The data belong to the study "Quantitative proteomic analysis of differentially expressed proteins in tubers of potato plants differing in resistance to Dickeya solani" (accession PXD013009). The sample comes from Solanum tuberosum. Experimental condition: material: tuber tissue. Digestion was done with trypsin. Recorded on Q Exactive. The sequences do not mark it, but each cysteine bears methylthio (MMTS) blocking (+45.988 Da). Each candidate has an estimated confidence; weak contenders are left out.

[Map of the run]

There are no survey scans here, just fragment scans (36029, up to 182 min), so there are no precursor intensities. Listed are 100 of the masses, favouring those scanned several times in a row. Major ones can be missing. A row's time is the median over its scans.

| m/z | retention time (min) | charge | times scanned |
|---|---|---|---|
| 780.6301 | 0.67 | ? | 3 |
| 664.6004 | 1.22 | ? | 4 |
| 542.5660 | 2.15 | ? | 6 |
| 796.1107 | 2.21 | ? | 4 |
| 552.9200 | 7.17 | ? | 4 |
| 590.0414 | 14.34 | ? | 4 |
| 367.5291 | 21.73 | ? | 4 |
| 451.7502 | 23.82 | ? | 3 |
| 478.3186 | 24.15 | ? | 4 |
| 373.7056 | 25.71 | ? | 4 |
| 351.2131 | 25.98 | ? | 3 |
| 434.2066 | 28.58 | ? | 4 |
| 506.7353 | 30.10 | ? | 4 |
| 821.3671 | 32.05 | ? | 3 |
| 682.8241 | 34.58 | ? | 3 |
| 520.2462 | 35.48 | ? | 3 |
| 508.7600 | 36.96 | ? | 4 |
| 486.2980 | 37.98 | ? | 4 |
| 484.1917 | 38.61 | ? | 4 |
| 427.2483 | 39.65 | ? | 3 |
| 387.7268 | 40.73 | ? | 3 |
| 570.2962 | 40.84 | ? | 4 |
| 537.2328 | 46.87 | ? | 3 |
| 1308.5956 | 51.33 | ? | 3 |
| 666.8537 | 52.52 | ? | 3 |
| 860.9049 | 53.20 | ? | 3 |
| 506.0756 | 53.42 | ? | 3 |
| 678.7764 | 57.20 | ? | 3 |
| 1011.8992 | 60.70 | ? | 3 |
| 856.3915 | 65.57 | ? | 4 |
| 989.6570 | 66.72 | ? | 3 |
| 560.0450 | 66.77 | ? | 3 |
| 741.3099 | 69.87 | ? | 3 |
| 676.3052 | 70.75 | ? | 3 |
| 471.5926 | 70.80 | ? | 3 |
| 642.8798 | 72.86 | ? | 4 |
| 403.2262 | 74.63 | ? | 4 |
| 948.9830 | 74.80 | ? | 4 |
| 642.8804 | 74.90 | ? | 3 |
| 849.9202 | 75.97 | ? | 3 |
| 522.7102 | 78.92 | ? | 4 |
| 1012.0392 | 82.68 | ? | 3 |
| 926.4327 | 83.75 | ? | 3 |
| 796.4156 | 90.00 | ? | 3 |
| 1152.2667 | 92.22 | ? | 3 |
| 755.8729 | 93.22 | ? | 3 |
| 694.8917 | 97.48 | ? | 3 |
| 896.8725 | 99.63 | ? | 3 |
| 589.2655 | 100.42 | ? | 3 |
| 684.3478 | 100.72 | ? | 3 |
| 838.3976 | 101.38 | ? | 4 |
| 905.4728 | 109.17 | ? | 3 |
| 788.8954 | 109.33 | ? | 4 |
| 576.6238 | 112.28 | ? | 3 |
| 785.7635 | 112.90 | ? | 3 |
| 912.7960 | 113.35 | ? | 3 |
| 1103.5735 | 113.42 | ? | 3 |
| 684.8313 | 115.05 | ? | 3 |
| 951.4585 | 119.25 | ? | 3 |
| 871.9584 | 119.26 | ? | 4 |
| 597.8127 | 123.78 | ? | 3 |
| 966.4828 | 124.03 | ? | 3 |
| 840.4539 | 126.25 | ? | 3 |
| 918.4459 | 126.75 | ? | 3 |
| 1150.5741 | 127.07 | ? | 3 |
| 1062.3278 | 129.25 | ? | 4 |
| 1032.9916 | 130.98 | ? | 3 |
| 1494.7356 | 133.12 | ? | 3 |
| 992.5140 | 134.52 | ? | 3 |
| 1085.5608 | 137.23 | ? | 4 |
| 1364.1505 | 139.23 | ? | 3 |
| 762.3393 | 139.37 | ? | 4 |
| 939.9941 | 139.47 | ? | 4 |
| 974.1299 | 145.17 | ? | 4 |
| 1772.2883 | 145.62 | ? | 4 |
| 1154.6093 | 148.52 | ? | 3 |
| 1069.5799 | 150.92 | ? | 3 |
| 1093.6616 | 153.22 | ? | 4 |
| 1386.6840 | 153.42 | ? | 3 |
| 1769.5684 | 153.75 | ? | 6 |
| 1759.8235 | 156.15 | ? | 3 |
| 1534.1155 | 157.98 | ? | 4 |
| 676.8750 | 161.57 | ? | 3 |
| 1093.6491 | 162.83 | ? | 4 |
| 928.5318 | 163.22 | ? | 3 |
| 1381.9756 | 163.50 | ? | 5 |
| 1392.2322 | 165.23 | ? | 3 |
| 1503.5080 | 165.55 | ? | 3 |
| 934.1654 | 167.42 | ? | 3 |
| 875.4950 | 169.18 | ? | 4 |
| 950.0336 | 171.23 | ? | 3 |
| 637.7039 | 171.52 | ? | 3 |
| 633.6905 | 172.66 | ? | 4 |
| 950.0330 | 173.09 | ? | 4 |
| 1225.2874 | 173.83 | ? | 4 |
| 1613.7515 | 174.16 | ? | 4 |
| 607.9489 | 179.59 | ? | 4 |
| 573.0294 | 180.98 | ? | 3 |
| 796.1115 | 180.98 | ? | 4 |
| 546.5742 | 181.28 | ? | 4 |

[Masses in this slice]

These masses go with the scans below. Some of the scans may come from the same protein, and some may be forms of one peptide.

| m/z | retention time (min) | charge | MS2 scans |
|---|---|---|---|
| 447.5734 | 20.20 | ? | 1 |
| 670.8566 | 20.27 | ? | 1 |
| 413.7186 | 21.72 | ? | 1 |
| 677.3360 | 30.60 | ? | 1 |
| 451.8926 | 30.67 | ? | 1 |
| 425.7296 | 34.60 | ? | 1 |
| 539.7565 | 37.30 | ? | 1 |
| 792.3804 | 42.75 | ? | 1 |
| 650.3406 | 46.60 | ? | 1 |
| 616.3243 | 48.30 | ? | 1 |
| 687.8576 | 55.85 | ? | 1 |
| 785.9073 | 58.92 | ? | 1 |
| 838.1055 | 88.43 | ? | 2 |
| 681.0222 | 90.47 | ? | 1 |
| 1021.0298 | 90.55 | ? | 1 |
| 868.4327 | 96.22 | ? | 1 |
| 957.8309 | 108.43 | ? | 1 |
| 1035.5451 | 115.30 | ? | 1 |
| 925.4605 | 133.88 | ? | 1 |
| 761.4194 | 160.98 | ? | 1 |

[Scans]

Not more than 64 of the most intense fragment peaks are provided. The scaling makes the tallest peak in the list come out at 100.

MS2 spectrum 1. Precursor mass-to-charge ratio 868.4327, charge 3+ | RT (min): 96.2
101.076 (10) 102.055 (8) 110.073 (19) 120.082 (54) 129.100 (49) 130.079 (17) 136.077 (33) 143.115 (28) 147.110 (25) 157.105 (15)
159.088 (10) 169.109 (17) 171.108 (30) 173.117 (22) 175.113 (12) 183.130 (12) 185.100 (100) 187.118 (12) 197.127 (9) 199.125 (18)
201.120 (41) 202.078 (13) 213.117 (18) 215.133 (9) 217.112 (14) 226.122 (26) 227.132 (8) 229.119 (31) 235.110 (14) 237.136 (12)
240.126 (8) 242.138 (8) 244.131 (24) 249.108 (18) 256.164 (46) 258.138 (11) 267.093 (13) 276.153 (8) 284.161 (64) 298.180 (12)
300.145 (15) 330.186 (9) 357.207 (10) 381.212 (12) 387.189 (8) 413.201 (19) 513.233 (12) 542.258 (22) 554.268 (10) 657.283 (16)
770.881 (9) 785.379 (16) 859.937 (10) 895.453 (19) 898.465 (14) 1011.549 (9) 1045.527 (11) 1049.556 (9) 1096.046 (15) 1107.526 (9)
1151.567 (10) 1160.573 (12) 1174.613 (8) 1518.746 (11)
Labelled peaks: y2+ (276.153) | y4+ (542.258) | y5+ (657.283) | y6+ (785.379) | y7+ (898.465) | y8+ (1011.549) | y9+ (1174.613) | y12+ (1518.746) | y14++ (859.937) | y15++ (895.453) | y18++ (1045.527) | y19++ (1096.046) | y20++ (1160.573) | b3+ (284.161) | b4+ (413.201) | y3-H2O+ (387.189) | y20-H2O++ (1151.567) | a3+ (256.164) | E immonium (102.055) | H immonium (110.073) | Y immonium (136.077)
Top candidate: (ac)-AAVETSNVASLSEQYLLKDHEEK
How sure: secure, 99%
Alternatives: nothing close
From: Cytochrome c oxidase subunit 6b-1 (KY290_022374, A0ABQ7V4A2)

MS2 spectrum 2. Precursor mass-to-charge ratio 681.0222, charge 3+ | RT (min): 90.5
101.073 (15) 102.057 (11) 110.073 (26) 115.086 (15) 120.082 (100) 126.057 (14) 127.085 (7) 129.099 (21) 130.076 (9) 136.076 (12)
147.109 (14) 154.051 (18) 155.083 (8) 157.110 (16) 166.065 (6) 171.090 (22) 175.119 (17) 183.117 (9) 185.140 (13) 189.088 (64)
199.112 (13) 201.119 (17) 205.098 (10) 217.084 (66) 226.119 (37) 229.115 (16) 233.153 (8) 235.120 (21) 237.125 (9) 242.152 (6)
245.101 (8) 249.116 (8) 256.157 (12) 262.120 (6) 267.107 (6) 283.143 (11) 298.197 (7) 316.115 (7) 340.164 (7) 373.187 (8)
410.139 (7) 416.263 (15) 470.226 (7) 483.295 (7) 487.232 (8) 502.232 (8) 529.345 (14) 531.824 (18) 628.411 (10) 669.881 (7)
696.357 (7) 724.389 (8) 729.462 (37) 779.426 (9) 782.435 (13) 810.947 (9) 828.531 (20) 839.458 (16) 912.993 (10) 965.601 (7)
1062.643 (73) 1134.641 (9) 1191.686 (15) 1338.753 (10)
Labelled peaks: y1+ (175.119) | y4+ (416.263) | y5+ (529.345) | y6+ (628.411) | y7+ (729.462) | y8+ (828.531) | y9++ (483.295) | y10+ (1062.643) | y10++ (531.824) | y11+ (1191.686) | y12+ (1338.753) | y12++ (669.881) | y14++ (782.435) | y15++ (810.947) | y16++ (839.458) | y17++ (912.993) | b2+ (217.084) | y1-H2O+ (157.110) | a2+ (189.088) | int GP-CO (127.085) | int GP (155.083) | int FG (205.098) | int PQ (226.119) | int PH (235.120) | int IGA (242.152) | int FGG (262.120) | int GPQ (283.143) | int GGPQ (340.164) | int PQF (373.187) | int PQFE (502.232) | H immonium (110.073) | F immonium (120.082)
Top candidate: SEFGGPQFEPHVTVIGAIR
How sure: secure, 99%
Alternatives: nothing close
From: Cyclic phosphodiesterase (KY290_014350, A0ABQ7VRI4)

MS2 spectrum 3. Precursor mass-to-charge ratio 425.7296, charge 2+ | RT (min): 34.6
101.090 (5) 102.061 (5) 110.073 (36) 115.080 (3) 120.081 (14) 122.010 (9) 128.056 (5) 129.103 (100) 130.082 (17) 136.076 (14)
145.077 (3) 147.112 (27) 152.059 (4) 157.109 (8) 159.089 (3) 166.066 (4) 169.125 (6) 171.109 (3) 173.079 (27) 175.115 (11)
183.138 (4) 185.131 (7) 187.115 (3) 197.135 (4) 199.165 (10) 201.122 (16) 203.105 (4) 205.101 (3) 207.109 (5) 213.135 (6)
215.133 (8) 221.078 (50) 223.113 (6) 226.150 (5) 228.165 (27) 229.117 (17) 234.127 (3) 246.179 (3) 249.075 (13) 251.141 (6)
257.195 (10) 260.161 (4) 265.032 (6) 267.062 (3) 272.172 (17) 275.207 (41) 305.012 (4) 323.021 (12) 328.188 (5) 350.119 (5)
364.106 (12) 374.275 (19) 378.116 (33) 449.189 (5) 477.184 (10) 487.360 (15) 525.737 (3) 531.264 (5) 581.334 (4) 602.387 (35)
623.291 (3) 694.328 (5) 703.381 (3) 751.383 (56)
Labelled peaks: y1+ (147.112) | y2+ (275.207) | y3+ (374.275) | y4+ (487.360) | y5+ (602.387) | y6+ (751.383) | b2+ (249.075) | b4+ (477.184) | y1-H2O+ (129.103) | y2-H2O+ (257.195) | a2+ (221.078) | a4+ (449.189) | int DIV (328.188) | int CDI (378.116)
Top candidate: VCDIVKK
How sure: secure, 99%
Alternatives: nothing close
From: Acyl carrier protein (KY290_030476, A0ABQ7UNQ5)

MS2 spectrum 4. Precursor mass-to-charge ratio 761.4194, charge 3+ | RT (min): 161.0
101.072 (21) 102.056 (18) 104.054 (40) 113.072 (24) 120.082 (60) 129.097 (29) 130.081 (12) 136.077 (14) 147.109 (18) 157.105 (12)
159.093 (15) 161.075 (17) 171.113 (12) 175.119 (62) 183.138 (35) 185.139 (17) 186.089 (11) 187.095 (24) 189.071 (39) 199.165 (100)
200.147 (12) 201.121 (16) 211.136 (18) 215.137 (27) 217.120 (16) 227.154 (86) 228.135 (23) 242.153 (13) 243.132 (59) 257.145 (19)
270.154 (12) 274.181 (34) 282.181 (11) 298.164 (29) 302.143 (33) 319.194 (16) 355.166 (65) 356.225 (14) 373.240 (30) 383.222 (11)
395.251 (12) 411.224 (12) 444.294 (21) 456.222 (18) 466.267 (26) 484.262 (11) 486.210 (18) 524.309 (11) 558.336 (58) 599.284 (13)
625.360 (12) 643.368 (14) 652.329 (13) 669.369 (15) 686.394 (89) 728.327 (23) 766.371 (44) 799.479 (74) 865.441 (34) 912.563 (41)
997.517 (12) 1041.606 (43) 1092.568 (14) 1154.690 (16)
Labelled peaks: y1+ (175.119) | y4+ (444.294) | y5+ (558.336) | y6+ (686.394) | y7+ (799.479) | y8+ (912.563) | y9+ (1041.606) | y10+ (1154.690) | b6+ (643.368) | b9+ (997.517) | y3-NH3+ (356.225) | y6-NH3+ (669.369) | b5-H2O+ (524.309) | b6-H2O+ (625.360) | int PEQML (599.284) | int PEQMLE (728.327) | Q immonium (101.072) | E immonium (102.056) | M immonium (104.054)
Top candidate: ILESVTPEQMLEILQNAVVR
How sure: secure, 98%
Alternatives: nothing close
From: Heterogeneous nuclear ribonucleoprotein A2/B1 (LOC102604895, M1B8T4)

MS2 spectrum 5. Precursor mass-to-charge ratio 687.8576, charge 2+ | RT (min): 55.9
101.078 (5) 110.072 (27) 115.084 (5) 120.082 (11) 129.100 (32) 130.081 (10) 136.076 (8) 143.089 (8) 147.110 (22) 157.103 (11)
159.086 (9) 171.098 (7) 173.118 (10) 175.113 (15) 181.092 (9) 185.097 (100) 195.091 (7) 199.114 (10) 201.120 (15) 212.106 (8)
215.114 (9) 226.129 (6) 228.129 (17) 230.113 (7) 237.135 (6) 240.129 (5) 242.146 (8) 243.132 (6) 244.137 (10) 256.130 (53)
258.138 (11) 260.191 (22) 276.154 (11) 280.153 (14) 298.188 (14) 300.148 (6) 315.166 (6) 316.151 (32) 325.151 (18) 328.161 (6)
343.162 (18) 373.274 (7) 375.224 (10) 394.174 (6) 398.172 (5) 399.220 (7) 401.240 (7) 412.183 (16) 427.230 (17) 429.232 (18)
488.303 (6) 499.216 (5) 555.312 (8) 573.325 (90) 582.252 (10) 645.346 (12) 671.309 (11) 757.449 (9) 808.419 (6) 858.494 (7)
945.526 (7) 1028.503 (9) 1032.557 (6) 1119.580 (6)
Labelled peaks: y1+ (147.110) | y2+ (276.154) | y3+ (375.224) | y5+ (573.325) | y7+ (757.449) | y8+ (858.494) | y9+ (945.526) | y10+ (1032.557) | y11+ (1119.580) | b3+ (256.130) | b4+ (343.162) | y5-H2O+ (555.312) | b4-H2O+ (325.151) | b5-H2O+ (412.183) | b6-H2O+ (499.216) | a4+ (315.166) | int AAS (230.113)
Top candidate: (ac)-AAASSSTAIPTVEK
How sure: secure, 99%
Alternatives: nothing close
From: phosphoglucomutase (alpha-D-glucose-1,6-bisphosphate-dependent) (LOC102592762, M0ZP02)

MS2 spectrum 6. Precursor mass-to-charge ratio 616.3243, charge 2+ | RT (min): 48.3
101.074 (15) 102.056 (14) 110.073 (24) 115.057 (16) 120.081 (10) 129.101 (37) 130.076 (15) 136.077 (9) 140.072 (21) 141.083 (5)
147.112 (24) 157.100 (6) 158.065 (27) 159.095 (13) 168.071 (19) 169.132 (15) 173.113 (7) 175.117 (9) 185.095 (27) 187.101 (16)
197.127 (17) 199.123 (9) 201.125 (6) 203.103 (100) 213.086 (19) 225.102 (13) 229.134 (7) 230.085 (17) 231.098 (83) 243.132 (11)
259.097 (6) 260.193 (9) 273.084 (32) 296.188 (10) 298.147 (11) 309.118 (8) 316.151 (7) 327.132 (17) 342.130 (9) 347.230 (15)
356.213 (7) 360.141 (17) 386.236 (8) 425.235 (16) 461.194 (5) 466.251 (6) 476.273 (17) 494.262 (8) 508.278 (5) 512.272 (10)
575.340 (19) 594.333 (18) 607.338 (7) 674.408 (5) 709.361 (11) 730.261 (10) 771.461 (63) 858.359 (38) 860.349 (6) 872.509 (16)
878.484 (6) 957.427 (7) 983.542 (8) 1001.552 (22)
Labelled peaks: y1+ (147.112) | y3+ (347.230) | y4+ (476.273) | y5+ (575.340) | y6+ (674.408) | y7+ (771.461) | y7++ (386.236) | y8+ (872.509) | y9+ (1001.552) | b2+ (231.098) | b3+ (360.141) | b4+ (461.194) | y1-H2O+ (129.101) | y9-H2O+ (983.542) | b2-H2O+ (213.086) | b3-H2O+ (342.130) | a2+ (203.103) | int PV (197.127) | int SI (201.125) | int VES (316.151) | int PVVES (512.272) | E immonium (102.056)
Top candidate: TEETPVVESIK
How sure: secure, 99%
Alternatives: nothing close
From: Cytochrome c oxidase subunit 6b-1 (KY290_022374, A0ABQ7V4A2)

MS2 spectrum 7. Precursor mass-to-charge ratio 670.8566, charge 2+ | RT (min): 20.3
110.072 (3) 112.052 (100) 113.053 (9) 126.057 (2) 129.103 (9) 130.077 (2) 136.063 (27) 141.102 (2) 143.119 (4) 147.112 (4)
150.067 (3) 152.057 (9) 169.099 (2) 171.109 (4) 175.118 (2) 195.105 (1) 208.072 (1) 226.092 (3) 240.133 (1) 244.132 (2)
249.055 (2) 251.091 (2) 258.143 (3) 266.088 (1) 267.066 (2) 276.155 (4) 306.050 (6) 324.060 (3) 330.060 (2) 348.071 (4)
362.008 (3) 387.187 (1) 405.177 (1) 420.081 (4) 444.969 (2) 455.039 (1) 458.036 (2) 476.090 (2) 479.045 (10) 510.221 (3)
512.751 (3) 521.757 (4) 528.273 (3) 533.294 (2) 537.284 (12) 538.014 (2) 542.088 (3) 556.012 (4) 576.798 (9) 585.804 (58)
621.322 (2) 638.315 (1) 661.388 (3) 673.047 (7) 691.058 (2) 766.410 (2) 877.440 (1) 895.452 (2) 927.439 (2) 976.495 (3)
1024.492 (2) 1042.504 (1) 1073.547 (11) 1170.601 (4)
Labelled peaks: y1+ (147.112) | y2+ (276.155) | y4+ (533.294) | y5+ (661.388) | y8+ (976.495) | y9+ (1073.547) | y10+ (1170.601) | y10++ (585.804) | y11++ (621.322) | y1-H2O+ (129.103) | y2-H2O+ (258.143) | y3-H2O+ (387.187) | y9-H2O++ (528.273) | y10-H2O++ (576.798) | a2+ (143.119) | int PPAED (510.221) | int PPAEDK (638.315)
Top candidate: VAPPAEDKKEEK
How sure: secure, 99%
Alternatives: nothing close
From: dihydrolipoyllysine-residue succinyltransferase (KY290_026243, A0ABQ7UVX5)

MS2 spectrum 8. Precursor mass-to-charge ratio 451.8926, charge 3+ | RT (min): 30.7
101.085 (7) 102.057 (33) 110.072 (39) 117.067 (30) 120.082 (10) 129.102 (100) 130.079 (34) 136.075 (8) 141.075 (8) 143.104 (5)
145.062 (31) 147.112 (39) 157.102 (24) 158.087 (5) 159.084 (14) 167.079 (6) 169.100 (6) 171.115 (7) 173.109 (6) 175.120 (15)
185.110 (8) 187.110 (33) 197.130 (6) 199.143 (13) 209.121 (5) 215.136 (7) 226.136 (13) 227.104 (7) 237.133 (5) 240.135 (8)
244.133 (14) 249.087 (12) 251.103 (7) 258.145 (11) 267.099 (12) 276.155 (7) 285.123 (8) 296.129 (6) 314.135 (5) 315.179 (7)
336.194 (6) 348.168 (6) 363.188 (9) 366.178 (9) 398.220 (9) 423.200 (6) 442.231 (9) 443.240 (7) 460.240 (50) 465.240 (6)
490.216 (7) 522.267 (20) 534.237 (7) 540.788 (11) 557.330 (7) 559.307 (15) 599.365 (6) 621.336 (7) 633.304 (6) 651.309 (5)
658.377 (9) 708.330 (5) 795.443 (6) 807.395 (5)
Labelled peaks: y1+ (147.112) | y2+ (276.155) | y3+ (363.188) | y4+ (460.240) | y5+ (559.307) | y6+ (658.377) | y7+ (795.443) | y7++ (398.220) | y10++ (540.788) | b2+ (145.062) | y1-H2O+ (129.102) | y2-H2O+ (258.145) | y4-H2O+ (442.231) | a2+ (117.067) | int PSE (314.135) | int VEH-H2O (348.168) | int VEH (366.178) | int GVEH (423.200) | H immonium (110.072)
Top candidate: SGEGVEHVVPSEK
How sure: secure, 99%
Alternatives: nothing close
From: dihydrolipoyllysine-residue succinyltransferase (KY290_026243, A0ABQ7UVX5)

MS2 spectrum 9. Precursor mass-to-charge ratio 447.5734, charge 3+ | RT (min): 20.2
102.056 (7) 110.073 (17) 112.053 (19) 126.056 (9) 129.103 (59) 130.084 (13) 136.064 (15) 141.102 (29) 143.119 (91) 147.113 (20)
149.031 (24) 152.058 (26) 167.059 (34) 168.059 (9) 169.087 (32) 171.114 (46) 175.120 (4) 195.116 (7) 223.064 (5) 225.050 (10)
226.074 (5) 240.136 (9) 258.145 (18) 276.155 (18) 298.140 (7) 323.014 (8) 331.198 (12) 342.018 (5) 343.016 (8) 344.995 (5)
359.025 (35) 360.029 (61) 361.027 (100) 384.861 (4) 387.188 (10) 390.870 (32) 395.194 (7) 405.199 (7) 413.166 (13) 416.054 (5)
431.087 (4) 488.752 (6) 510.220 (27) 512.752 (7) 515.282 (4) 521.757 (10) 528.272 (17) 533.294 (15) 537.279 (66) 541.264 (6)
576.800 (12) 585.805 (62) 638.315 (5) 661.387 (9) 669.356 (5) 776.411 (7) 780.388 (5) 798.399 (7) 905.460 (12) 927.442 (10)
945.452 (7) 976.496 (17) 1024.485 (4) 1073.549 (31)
Same neutral mass as scan 7, at another charge and at about the same time. Recurring here: scan 7's y1+, y2+, y4+, y5+, y8+, y9+ and y10++.
Labelled peaks: y1+ (147.113) | y2+ (276.155) | y3+ (405.199) | y4+ (533.294) | y5+ (661.387) | y5++ (331.198) | y6+ (776.411) | y7+ (905.460) | y8+ (976.496) | y8++ (488.752) | y9+ (1073.549) | y9++ (537.279) | y10++ (585.805) | y10+++ (390.870) | b2+ (171.114) | y1-H2O+ (129.103) | y1-NH3+ (130.084) | y2-H2O+ (258.145) | y3-H2O+ (387.188) | y4-H2O+ (515.282) | y9-H2O++ (528.272) | y10-H2O++ (576.800) | a2+ (143.119) | int PAE (298.140) | int PPAE (395.194) | int PAED (413.166) | int PPAED (510.220) | int PAEDK (541.264) | int PPAEDK (638.315) | int PAEDKK (669.356) | E immonium (102.056)
Top candidate: VAPPAEDKKEEK
How sure: secure, 99%
Alternatives: nothing close
From: dihydrolipoyllysine-residue succinyltransferase (KY290_026243, A0ABQ7UVX5)

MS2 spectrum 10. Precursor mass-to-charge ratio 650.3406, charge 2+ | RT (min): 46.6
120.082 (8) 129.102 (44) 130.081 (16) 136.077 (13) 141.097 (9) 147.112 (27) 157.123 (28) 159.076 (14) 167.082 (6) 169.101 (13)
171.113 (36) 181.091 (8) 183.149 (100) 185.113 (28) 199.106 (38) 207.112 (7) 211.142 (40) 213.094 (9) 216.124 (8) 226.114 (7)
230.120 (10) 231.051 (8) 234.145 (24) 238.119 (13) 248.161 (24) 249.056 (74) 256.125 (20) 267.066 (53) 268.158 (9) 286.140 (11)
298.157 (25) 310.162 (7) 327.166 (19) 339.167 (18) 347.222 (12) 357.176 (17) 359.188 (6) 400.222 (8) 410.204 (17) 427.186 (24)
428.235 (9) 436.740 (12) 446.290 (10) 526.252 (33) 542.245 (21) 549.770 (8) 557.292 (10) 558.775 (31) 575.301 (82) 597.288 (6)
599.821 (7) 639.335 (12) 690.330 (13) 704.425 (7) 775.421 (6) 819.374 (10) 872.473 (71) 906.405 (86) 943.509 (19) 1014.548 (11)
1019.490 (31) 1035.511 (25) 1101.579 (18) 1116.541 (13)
Labelled peaks: y1+ (147.112) | y2+ (234.145) | y7+ (775.421) | y8+ (872.473) | y8++ (436.740) | y9+ (943.509) | y10+ (1014.548) | y11+ (1101.579) | y12++ (599.821) | b2+ (199.106) | b3+ (286.140) | b4+ (357.176) | y1-H2O+ (129.102) | b4-H2O+ (339.167) | b5-H2O+ (410.204) | a2+ (171.113) | int PSAA (327.166) | int PAEE (427.186) | int PAEEV (526.252) | int PAEEVI (639.335)
Top candidate: TPSAAPAEEVISK
How sure: secure, 99%
Alternatives: nothing close
From: Cytochrome c oxidase subunit 6b-1 (KY290_022374, A0ABQ7V4A2)

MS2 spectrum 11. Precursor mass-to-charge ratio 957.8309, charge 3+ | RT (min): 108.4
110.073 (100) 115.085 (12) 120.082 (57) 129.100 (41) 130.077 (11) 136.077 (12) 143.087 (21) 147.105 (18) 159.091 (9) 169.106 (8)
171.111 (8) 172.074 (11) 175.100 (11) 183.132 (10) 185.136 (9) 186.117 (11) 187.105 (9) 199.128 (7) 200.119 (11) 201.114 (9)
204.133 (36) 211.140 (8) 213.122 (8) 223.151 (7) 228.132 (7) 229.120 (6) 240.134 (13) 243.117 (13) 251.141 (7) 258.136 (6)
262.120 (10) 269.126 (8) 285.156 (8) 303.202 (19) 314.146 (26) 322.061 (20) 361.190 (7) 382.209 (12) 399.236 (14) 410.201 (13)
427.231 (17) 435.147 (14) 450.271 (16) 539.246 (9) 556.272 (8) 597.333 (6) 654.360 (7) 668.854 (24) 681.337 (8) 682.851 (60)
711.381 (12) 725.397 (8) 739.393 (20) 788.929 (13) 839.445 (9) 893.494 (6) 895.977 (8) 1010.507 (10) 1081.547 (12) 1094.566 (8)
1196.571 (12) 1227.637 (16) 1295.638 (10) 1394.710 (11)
Labelled peaks: y2+ (204.133) | y3+ (303.202) | y4+ (450.271) | y5+ (597.333) | y6+ (654.360) | y7+ (711.381) | y9+ (839.445) | y11+ (1010.507) | y12+ (1081.547) | y13+ (1196.571) | y14+ (1295.638) | y15+ (1394.710) | y22++ (1094.566) | b4+ (314.146) | b5+ (427.231) | b6+ (556.272) | b12+ (1227.637) | b13++ (682.851) | b14++ (739.393) | b15++ (788.929) | b17++ (895.977) | y2-NH3+ (187.105) | b5-NH3+ (410.201) | b6-NH3+ (539.246) | b8-H2O++ (382.209) | a2+ (115.085) | a5+ (399.236) | int NI (228.132) | int GGF (262.120) | int GNI (285.156) | int PLEGFH (681.337) | H immonium (110.073) | F immonium (120.082)
Top candidate: AAGNIEKPLEGFHIVVDAGNGAGGFFVGK
How sure: secure, 99%
Alternatives: nothing close
From: phosphoglucomutase (alpha-D-glucose-1,6-bisphosphate-dependent) (LOC102592762, M0ZP02)

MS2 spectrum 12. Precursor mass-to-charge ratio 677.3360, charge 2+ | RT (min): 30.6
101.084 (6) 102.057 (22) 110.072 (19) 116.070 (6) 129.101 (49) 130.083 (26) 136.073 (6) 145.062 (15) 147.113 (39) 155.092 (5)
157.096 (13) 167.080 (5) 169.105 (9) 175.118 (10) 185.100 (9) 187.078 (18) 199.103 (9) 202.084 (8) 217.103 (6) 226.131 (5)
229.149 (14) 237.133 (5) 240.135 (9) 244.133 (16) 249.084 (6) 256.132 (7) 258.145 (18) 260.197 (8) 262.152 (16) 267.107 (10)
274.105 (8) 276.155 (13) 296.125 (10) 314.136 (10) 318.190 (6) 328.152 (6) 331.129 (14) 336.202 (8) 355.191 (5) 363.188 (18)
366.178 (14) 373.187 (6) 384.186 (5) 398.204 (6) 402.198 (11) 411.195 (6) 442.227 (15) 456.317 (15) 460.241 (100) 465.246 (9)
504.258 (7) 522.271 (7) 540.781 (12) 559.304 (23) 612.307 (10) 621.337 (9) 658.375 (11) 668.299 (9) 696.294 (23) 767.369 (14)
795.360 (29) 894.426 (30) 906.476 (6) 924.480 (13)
Same neutral mass as scan 8, in a different charge state and at about the same time. Recurring here: scan 8's b2+, y1+, y2+, y3+, y4+, y5+, y6+ and y10++.
Labelled peaks: y1+ (147.113) | y2+ (276.155) | y3+ (363.188) | y4+ (460.241) | y5+ (559.304) | y6+ (658.375) | y8+ (924.480) | y10++ (540.781) | b2+ (145.062) | b3+ (274.105) | b4+ (331.129) | b7+ (696.294) | b8+ (795.360) | b9+ (894.426) | y1-H2O+ (129.101) | y2-H2O+ (258.145) | y4-H2O+ (442.227) | y8-H2O+ (906.476) | a7+ (668.299) | a8+ (767.369) | int GV (157.096) | int HV (237.133) | int EH (267.107) | int PSE-H2O (296.125) | int PSE (314.136) | int HVV (336.202) | int VEH (366.178) | int VEHV (465.246) | H immonium (110.072)
Top candidate: SGEGVEHVVPSEK
How sure: secure, 99%
Alternatives: nothing close
From: dihydrolipoyllysine-residue succinyltransferase (KY290_026243, A0ABQ7UVX5)

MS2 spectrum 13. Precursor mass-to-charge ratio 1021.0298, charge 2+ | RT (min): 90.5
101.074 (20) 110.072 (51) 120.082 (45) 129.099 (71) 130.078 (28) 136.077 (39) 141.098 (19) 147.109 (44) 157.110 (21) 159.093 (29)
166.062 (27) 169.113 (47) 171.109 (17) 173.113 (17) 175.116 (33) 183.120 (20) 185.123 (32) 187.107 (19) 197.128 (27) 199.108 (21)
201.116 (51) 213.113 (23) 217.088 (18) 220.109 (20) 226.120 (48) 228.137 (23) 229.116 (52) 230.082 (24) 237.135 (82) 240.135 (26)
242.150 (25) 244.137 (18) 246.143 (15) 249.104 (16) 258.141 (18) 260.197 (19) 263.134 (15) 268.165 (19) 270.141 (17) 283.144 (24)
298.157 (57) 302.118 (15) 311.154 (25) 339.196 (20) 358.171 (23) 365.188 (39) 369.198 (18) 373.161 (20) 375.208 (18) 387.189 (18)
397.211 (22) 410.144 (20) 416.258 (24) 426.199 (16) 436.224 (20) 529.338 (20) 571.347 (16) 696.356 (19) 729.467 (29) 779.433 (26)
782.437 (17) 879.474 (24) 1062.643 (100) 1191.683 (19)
The same neutral mass as scan 2, in a different charge state and at about the same time. Shared peaks include that scan's y1+, y4+, y5+, y7+, y10+, y11+ and y14++.
Labelled peaks: y1+ (175.116) | y4+ (416.258) | y5+ (529.338) | y7+ (729.467) | y10+ (1062.643) | y11+ (1191.683) | y14++ (782.437) | y1-H2O+ (157.110) | H immonium (110.072) | F immonium (120.082)
Top candidate: SEFGGPQFEPHVTVIGAIR
How sure: probable, 90%
Alternatives: nothing close
From: Cyclic phosphodiesterase (KY290_014350, A0ABQ7VRI4)

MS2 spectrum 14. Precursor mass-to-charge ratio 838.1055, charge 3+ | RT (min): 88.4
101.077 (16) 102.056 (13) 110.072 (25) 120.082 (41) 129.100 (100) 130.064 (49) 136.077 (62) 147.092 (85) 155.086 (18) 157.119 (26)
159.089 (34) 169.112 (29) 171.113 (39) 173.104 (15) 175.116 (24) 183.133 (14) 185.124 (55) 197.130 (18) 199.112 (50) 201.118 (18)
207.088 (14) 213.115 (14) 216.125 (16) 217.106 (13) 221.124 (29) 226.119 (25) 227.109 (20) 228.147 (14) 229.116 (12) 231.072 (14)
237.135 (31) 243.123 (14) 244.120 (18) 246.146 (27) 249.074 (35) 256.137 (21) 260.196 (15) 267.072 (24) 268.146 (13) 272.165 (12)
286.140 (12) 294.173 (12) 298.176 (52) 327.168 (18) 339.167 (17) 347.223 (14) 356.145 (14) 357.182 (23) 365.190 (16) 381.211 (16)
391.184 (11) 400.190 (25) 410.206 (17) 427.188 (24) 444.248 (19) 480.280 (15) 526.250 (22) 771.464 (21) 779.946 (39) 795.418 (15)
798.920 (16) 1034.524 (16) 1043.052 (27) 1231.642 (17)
Relative to scan 10, the neutral mass is about 1212.63 Da heavier. Shared peaks include scan 10's b3+ and b4+. Moved by the same mass, divided by the ion's charge: scan 10's y8++ to 1043.052 (y19++ here).
Labelled peaks: y2+ (260.196) | y3+ (347.223) | y7+ (771.464) | y11+ (1231.642) | y19++ (1043.052) | b3+ (286.140) | b4+ (357.182) | y19-NH3++ (1034.524) | b4-H2O+ (339.167) | b5-H2O+ (410.206) | a2+ (171.113) | E immonium (102.056)
Top candidate: TPSAAPAEEVISKTEETPVVESIK
How sure: probable, 90%
Alternatives: nothing close
From: Cytochrome c oxidase subunit 6b-1 (KY290_022374, A0ABQ7V4A2)

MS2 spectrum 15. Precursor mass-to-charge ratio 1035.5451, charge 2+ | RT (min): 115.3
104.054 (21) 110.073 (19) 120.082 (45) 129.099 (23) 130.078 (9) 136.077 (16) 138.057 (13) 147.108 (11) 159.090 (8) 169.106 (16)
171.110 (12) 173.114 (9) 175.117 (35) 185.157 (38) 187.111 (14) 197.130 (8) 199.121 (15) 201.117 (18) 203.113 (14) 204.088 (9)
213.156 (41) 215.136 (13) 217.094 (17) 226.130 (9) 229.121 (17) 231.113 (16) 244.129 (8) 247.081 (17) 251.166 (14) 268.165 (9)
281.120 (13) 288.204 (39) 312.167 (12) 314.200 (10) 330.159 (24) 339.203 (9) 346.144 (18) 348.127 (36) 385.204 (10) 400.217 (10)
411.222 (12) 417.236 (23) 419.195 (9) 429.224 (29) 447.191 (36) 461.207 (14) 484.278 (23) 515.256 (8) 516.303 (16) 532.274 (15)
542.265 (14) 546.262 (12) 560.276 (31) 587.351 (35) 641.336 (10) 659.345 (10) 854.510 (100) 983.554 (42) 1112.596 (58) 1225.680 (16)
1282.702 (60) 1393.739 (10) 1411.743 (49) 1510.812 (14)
Labelled peaks: y1+ (175.117) | y2+ (288.204) | y5+ (587.351) | y8+ (854.510) | y9+ (983.554) | y10+ (1112.596) | y11+ (1225.680) | y12+ (1282.702) | y13+ (1411.743) | y14+ (1510.812) | b5+ (560.276) | b6+ (659.345) | y3-NH3+ (400.217) | y13-H2O+ (1393.739) | b4-H2O+ (411.222) | b5-H2O+ (542.265) | b6-H2O+ (641.336) | int VE (229.121) | int PAV (268.165) | int PAVA (339.203) | int DMV (346.144) | int TDMV (447.191) | int LTDM (461.207) | M immonium (104.054)
Top candidate: VLTDMVEGLEEPAVAVELR
How sure: secure, 99%
Alternatives: nothing close
From: phosphoglucomutase (alpha-D-glucose-1,6-bisphosphate-dependent) (LOC102592762, M0ZP02)

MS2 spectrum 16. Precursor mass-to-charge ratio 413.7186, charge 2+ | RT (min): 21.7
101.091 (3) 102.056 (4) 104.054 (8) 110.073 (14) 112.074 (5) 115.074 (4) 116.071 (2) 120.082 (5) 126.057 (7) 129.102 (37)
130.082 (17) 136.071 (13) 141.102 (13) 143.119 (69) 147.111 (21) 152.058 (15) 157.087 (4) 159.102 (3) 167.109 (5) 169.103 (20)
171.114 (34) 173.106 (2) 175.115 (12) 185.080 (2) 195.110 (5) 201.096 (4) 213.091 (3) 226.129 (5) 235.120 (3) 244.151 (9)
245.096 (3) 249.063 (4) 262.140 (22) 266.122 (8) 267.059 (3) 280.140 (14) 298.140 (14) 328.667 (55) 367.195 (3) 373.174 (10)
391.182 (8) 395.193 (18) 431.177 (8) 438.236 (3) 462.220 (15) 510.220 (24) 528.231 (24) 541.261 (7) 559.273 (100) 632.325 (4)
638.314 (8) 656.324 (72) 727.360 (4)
Relative to scan 9, this peptide measures about 514.28 Da lighter. Recurring here: that scan's b2+ and y1+. Moved by the same mass, divided by the ion's charge: scan 9's y6+ to 262.140 (y2+ here), y7+ to 391.182 (y3+ here), y8+ to 462.220 (y4+ here), y9+ to 559.273 (y5+ here), y9++ to 280.140 (y5++ here).
Labelled peaks: y1+ (147.111) | y2+ (262.140) | y3+ (391.182) | y4+ (462.220) | y5+ (559.273) | y5++ (280.140) | y6+ (656.324) | y6++ (328.667) | y7+ (727.360) | b2+ (171.114) | y1-H2O+ (129.102) | y3-H2O+ (373.174) | y5-H2O+ (541.261) | y6-H2O+ (638.314) | a2+ (143.119) | int PAE (298.140) | int PPAE (395.193) | int PPAED (510.220) | E immonium (102.056)
Top candidate: VAPPAEDK
How sure: secure, 99%
Alternatives: nothing close
From: dihydrolipoyllysine-residue succinyltransferase (KY290_026243, A0ABQ7UVX5)

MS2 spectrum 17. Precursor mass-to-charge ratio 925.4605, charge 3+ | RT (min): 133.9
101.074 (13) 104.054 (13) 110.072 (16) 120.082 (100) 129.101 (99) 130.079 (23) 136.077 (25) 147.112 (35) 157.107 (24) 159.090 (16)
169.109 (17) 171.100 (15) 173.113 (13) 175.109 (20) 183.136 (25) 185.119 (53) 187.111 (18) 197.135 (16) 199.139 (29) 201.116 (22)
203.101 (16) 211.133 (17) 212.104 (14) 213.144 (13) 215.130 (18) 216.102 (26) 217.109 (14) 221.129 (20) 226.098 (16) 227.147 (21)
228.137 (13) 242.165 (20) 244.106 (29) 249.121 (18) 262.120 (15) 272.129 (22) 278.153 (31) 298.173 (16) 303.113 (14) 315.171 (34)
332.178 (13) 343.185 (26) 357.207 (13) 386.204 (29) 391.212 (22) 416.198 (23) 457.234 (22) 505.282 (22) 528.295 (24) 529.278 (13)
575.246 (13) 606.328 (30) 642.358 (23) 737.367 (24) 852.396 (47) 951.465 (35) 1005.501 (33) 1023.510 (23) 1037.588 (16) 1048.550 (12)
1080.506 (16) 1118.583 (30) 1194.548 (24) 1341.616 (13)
Labelled peaks: y1+ (147.112) | y2+ (278.153) | y4+ (505.282) | y5+ (606.328) | y6+ (737.367) | y7+ (852.396) | y8+ (951.465) | y9+ (1080.506) | y10+ (1194.548) | y11+ (1341.616) | b9+ (1005.501) | b10+ (1118.583) | y1-H2O+ (129.101) | M immonium (104.054) | F immonium (120.082)
Top candidate: LKDSQNTFALLTTFNEVDMTNLMK
How sure: secure, 99%
Alternatives: nothing close
From: dihydrolipoyllysine-residue succinyltransferase (KY290_026243, A0ABQ7UVX5)

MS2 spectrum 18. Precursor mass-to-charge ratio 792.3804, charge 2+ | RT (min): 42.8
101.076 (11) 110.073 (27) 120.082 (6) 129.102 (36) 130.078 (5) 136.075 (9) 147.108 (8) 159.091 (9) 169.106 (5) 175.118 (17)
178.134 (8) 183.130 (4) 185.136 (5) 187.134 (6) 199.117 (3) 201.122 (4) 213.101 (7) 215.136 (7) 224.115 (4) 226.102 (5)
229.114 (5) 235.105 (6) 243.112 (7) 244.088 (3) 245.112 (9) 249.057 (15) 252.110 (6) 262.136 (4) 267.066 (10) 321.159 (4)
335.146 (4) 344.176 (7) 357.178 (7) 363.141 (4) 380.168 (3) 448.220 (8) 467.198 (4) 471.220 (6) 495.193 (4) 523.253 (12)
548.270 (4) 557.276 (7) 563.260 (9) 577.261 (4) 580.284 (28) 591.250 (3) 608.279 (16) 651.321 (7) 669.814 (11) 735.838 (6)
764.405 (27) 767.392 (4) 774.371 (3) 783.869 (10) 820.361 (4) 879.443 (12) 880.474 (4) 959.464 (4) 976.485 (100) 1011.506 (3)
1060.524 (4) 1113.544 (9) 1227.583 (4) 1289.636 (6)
Labelled peaks: y1+ (175.118) | y6+ (651.321) | y7+ (764.405) | y9+ (976.485) | y10+ (1113.544) | y10++ (557.276) | y11+ (1227.583) | y13++ (735.838) | b3+ (357.178) | b4+ (471.220) | b5+ (608.279) | b7+ (820.361) | y9-NH3+ (959.464) | y10-H2O++ (548.270) | y12-NH3++ (669.814) | b5-NH3+ (591.250) | a2+ (201.122) | a5+ (580.284) | precursor-NH3++ (783.869) | int NH-CO (224.115) | int NH (252.110) | int QNH (380.168) | int DQNH (495.193) | H immonium (110.073) | F immonium (120.082)
Top candidate: IDQNHPDLQGGSFR
How sure: secure, 99%
Alternatives: nothing close
From: phosphoglucomutase (alpha-D-glucose-1,6-bisphosphate-dependent) (LOC102592762, M0ZP02)

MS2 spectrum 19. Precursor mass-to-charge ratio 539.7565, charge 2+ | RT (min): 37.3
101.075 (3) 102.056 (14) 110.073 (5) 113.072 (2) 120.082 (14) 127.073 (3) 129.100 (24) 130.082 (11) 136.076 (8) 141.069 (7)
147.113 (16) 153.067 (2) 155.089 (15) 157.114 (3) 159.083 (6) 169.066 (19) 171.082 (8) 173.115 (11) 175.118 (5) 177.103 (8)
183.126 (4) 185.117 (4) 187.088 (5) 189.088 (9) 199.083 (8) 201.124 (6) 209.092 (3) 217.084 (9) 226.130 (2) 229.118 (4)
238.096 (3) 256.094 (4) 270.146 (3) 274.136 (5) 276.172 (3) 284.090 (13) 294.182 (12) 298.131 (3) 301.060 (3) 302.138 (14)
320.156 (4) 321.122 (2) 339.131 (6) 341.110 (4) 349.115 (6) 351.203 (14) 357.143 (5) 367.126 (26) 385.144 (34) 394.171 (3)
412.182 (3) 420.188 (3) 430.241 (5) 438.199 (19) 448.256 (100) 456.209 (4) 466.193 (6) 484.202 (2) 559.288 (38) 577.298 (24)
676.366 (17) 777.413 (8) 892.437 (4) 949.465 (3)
Labelled peaks: y1+ (147.113) | y2+ (294.182) | y3+ (351.203) | y4+ (448.256) | y5+ (577.298) | y6+ (676.366) | y7+ (777.413) | y8+ (892.437) | y9+ (949.465) | y2-H2O+ (276.172) | y5-H2O+ (559.288) | b3-H2O+ (284.090) | b5-H2O+ (484.202) | a1+ (102.056) | int TV (201.124) | int VE (229.118) | F immonium (120.082)
Top candidate: EGDTVEPGFK
How sure: secure, 99%
Alternatives: nothing close
From: a variant or close relative of dihydrolipoyllysine-residue succinyltransferase (KY290_026243, A0ABQ7UVX5)

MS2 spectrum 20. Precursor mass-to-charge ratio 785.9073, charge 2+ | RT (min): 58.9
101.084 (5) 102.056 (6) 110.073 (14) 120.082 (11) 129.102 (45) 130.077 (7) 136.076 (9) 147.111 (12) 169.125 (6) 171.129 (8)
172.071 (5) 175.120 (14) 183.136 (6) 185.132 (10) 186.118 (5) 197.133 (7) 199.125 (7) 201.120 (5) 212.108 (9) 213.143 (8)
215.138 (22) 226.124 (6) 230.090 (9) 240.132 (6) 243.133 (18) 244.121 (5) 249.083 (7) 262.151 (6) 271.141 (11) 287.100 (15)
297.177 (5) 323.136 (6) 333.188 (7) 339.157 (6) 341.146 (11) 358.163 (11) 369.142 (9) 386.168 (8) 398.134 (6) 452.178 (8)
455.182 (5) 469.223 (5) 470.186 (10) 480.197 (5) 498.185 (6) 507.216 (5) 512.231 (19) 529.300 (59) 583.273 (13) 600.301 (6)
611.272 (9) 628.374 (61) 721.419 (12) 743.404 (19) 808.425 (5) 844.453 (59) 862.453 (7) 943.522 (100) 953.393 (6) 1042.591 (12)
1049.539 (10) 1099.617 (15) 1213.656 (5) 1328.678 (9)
Labelled peaks: y1+ (175.120) | y2+ (262.151) | y3+ (333.188) | y6+ (628.374) | y7+ (743.404) | y8+ (844.453) | y9+ (943.522) | y10+ (1042.591) | y11+ (1099.617) | y12+ (1213.656) | y13+ (1328.678) | b2+ (243.133) | b3+ (358.163) | b4-NH3+ (455.182) | b6-NH3+ (611.272) | a2+ (215.138) | int NG (172.071) | int NGV (271.141) | int DNG (287.100) | int DNGV (386.168) | E immonium (102.056)
Top candidate: LEDNGVVTDVPVASR
How sure: secure, 99%
Alternatives: nothing close
From: Heterogeneous nuclear ribonucleoprotein A2/B1 (LOC102604895, M1B8T4)

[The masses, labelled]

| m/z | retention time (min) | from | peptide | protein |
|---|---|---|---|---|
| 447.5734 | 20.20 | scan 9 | VAPPAEDKKEEK | dihydrolipoyllysine-residue succinyltransferase (A0ABQ7UVX5) |
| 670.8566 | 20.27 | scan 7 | VAPPAEDKKEEK | dihydrolipoyllysine-residue succinyltransferase (A0ABQ7UVX5) |
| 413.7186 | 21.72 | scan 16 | VAPPAEDK | dihydrolipoyllysine-residue succinyltransferase (A0ABQ7UVX5) |
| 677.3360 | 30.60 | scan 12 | SGEGVEHVVPSEK | dihydrolipoyllysine-residue succinyltransferase (A0ABQ7UVX5) |
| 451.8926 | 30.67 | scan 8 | SGEGVEHVVPSEK | dihydrolipoyllysine-residue succinyltransferase (A0ABQ7UVX5) |
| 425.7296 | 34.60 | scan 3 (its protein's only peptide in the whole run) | VCDIVKK | Acyl carrier protein (A0ABQ7UNQ5) (rests on one peptide) |
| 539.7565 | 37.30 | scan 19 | EGDTVEPGFK | a variant or close relative of dihydrolipoyllysine-residue succinyltransferase (A0ABQ7UVX5) |
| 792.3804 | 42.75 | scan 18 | IDQNHPDLQGGSFR | phosphoglucomutase (alpha-D-glucose-1,6-bisphosphate-dependent) (M0ZP02) |
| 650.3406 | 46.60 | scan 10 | TPSAAPAEEVISK | Cytochrome c oxidase subunit 6b-1 (A0ABQ7V4A2) |
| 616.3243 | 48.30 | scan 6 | TEETPVVESIK | Cytochrome c oxidase subunit 6b-1 (A0ABQ7V4A2) |
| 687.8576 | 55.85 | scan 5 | (ac)-AAASSSTAIPTVEK | phosphoglucomutase (alpha-D-glucose-1,6-bisphosphate-dependent) (M0ZP02) |
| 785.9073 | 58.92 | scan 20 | LEDNGVVTDVPVASR | Heterogeneous nuclear ribonucleoprotein A2/B1 (M1B8T4) |
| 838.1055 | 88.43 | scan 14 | TPSAAPAEEVISKTEETPVVESIK | Cytochrome c oxidase subunit 6b-1 (A0ABQ7V4A2) |
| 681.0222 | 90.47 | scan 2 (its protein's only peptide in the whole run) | SEFGGPQFEPHVTVIGAIR | Cyclic phosphodiesterase (A0ABQ7VRI4) (rests on one peptide) |
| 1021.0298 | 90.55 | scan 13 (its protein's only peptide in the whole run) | SEFGGPQFEPHVTVIGAIR | Cyclic phosphodiesterase (A0ABQ7VRI4) (rests on one peptide) |
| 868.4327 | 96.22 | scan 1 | (ac)-AAVETSNVASLSEQYLLKDHEEK | Cytochrome c oxidase subunit 6b-1 (A0ABQ7V4A2) |
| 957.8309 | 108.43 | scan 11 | AAGNIEKPLEGFHIVVDAGNGAGGFFVGK | phosphoglucomutase (alpha-D-glucose-1,6-bisphosphate-dependent) (M0ZP02) |
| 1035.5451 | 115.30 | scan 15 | VLTDMVEGLEEPAVAVELR | phosphoglucomutase (alpha-D-glucose-1,6-bisphosphate-dependent) (M0ZP02) |
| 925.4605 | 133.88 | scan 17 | LKDSQNTFALLTTFNEVDMTNLMK | dihydrolipoyllysine-residue succinyltransferase (A0ABQ7UVX5) |
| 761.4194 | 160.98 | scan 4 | ILESVTPEQMLEILQNAVVR | Heterogeneous nuclear ribonucleoprotein A2/B1 (M1B8T4) |

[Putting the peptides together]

- Scans 1, 6, 10 and 14: 4 peptides of Cytochrome c oxidase subunit 6b-1 (KY290_022374, A0ABQ7V4A2). These scans cover residues 2-24 and 39-62 of its 185 residues.
- Scans 4 and 20: 2 peptides of Heterogeneous nuclear ribonucleoprotein A2/B1 (LOC102604895, M1B8T4). These scans cover residues 9-23 and 32-51 of its 446 residues.
- Scans 5, 11, 15 and 18: 4 peptides of phosphoglucomutase (alpha-D-glucose-1,6-bisphosphate-dependent) (LOC102592762, M0ZP02). These scans cover residues 2-15, 208-236, 419-437 and 440-453 of its 543 residues.
- Scans 7, 8, 9, 12, 16, 17 and 19: 5 peptides of dihydrolipoyllysine-residue succinyltransferase (KY290_026243, A0ABQ7UVX5) or of its close relatives.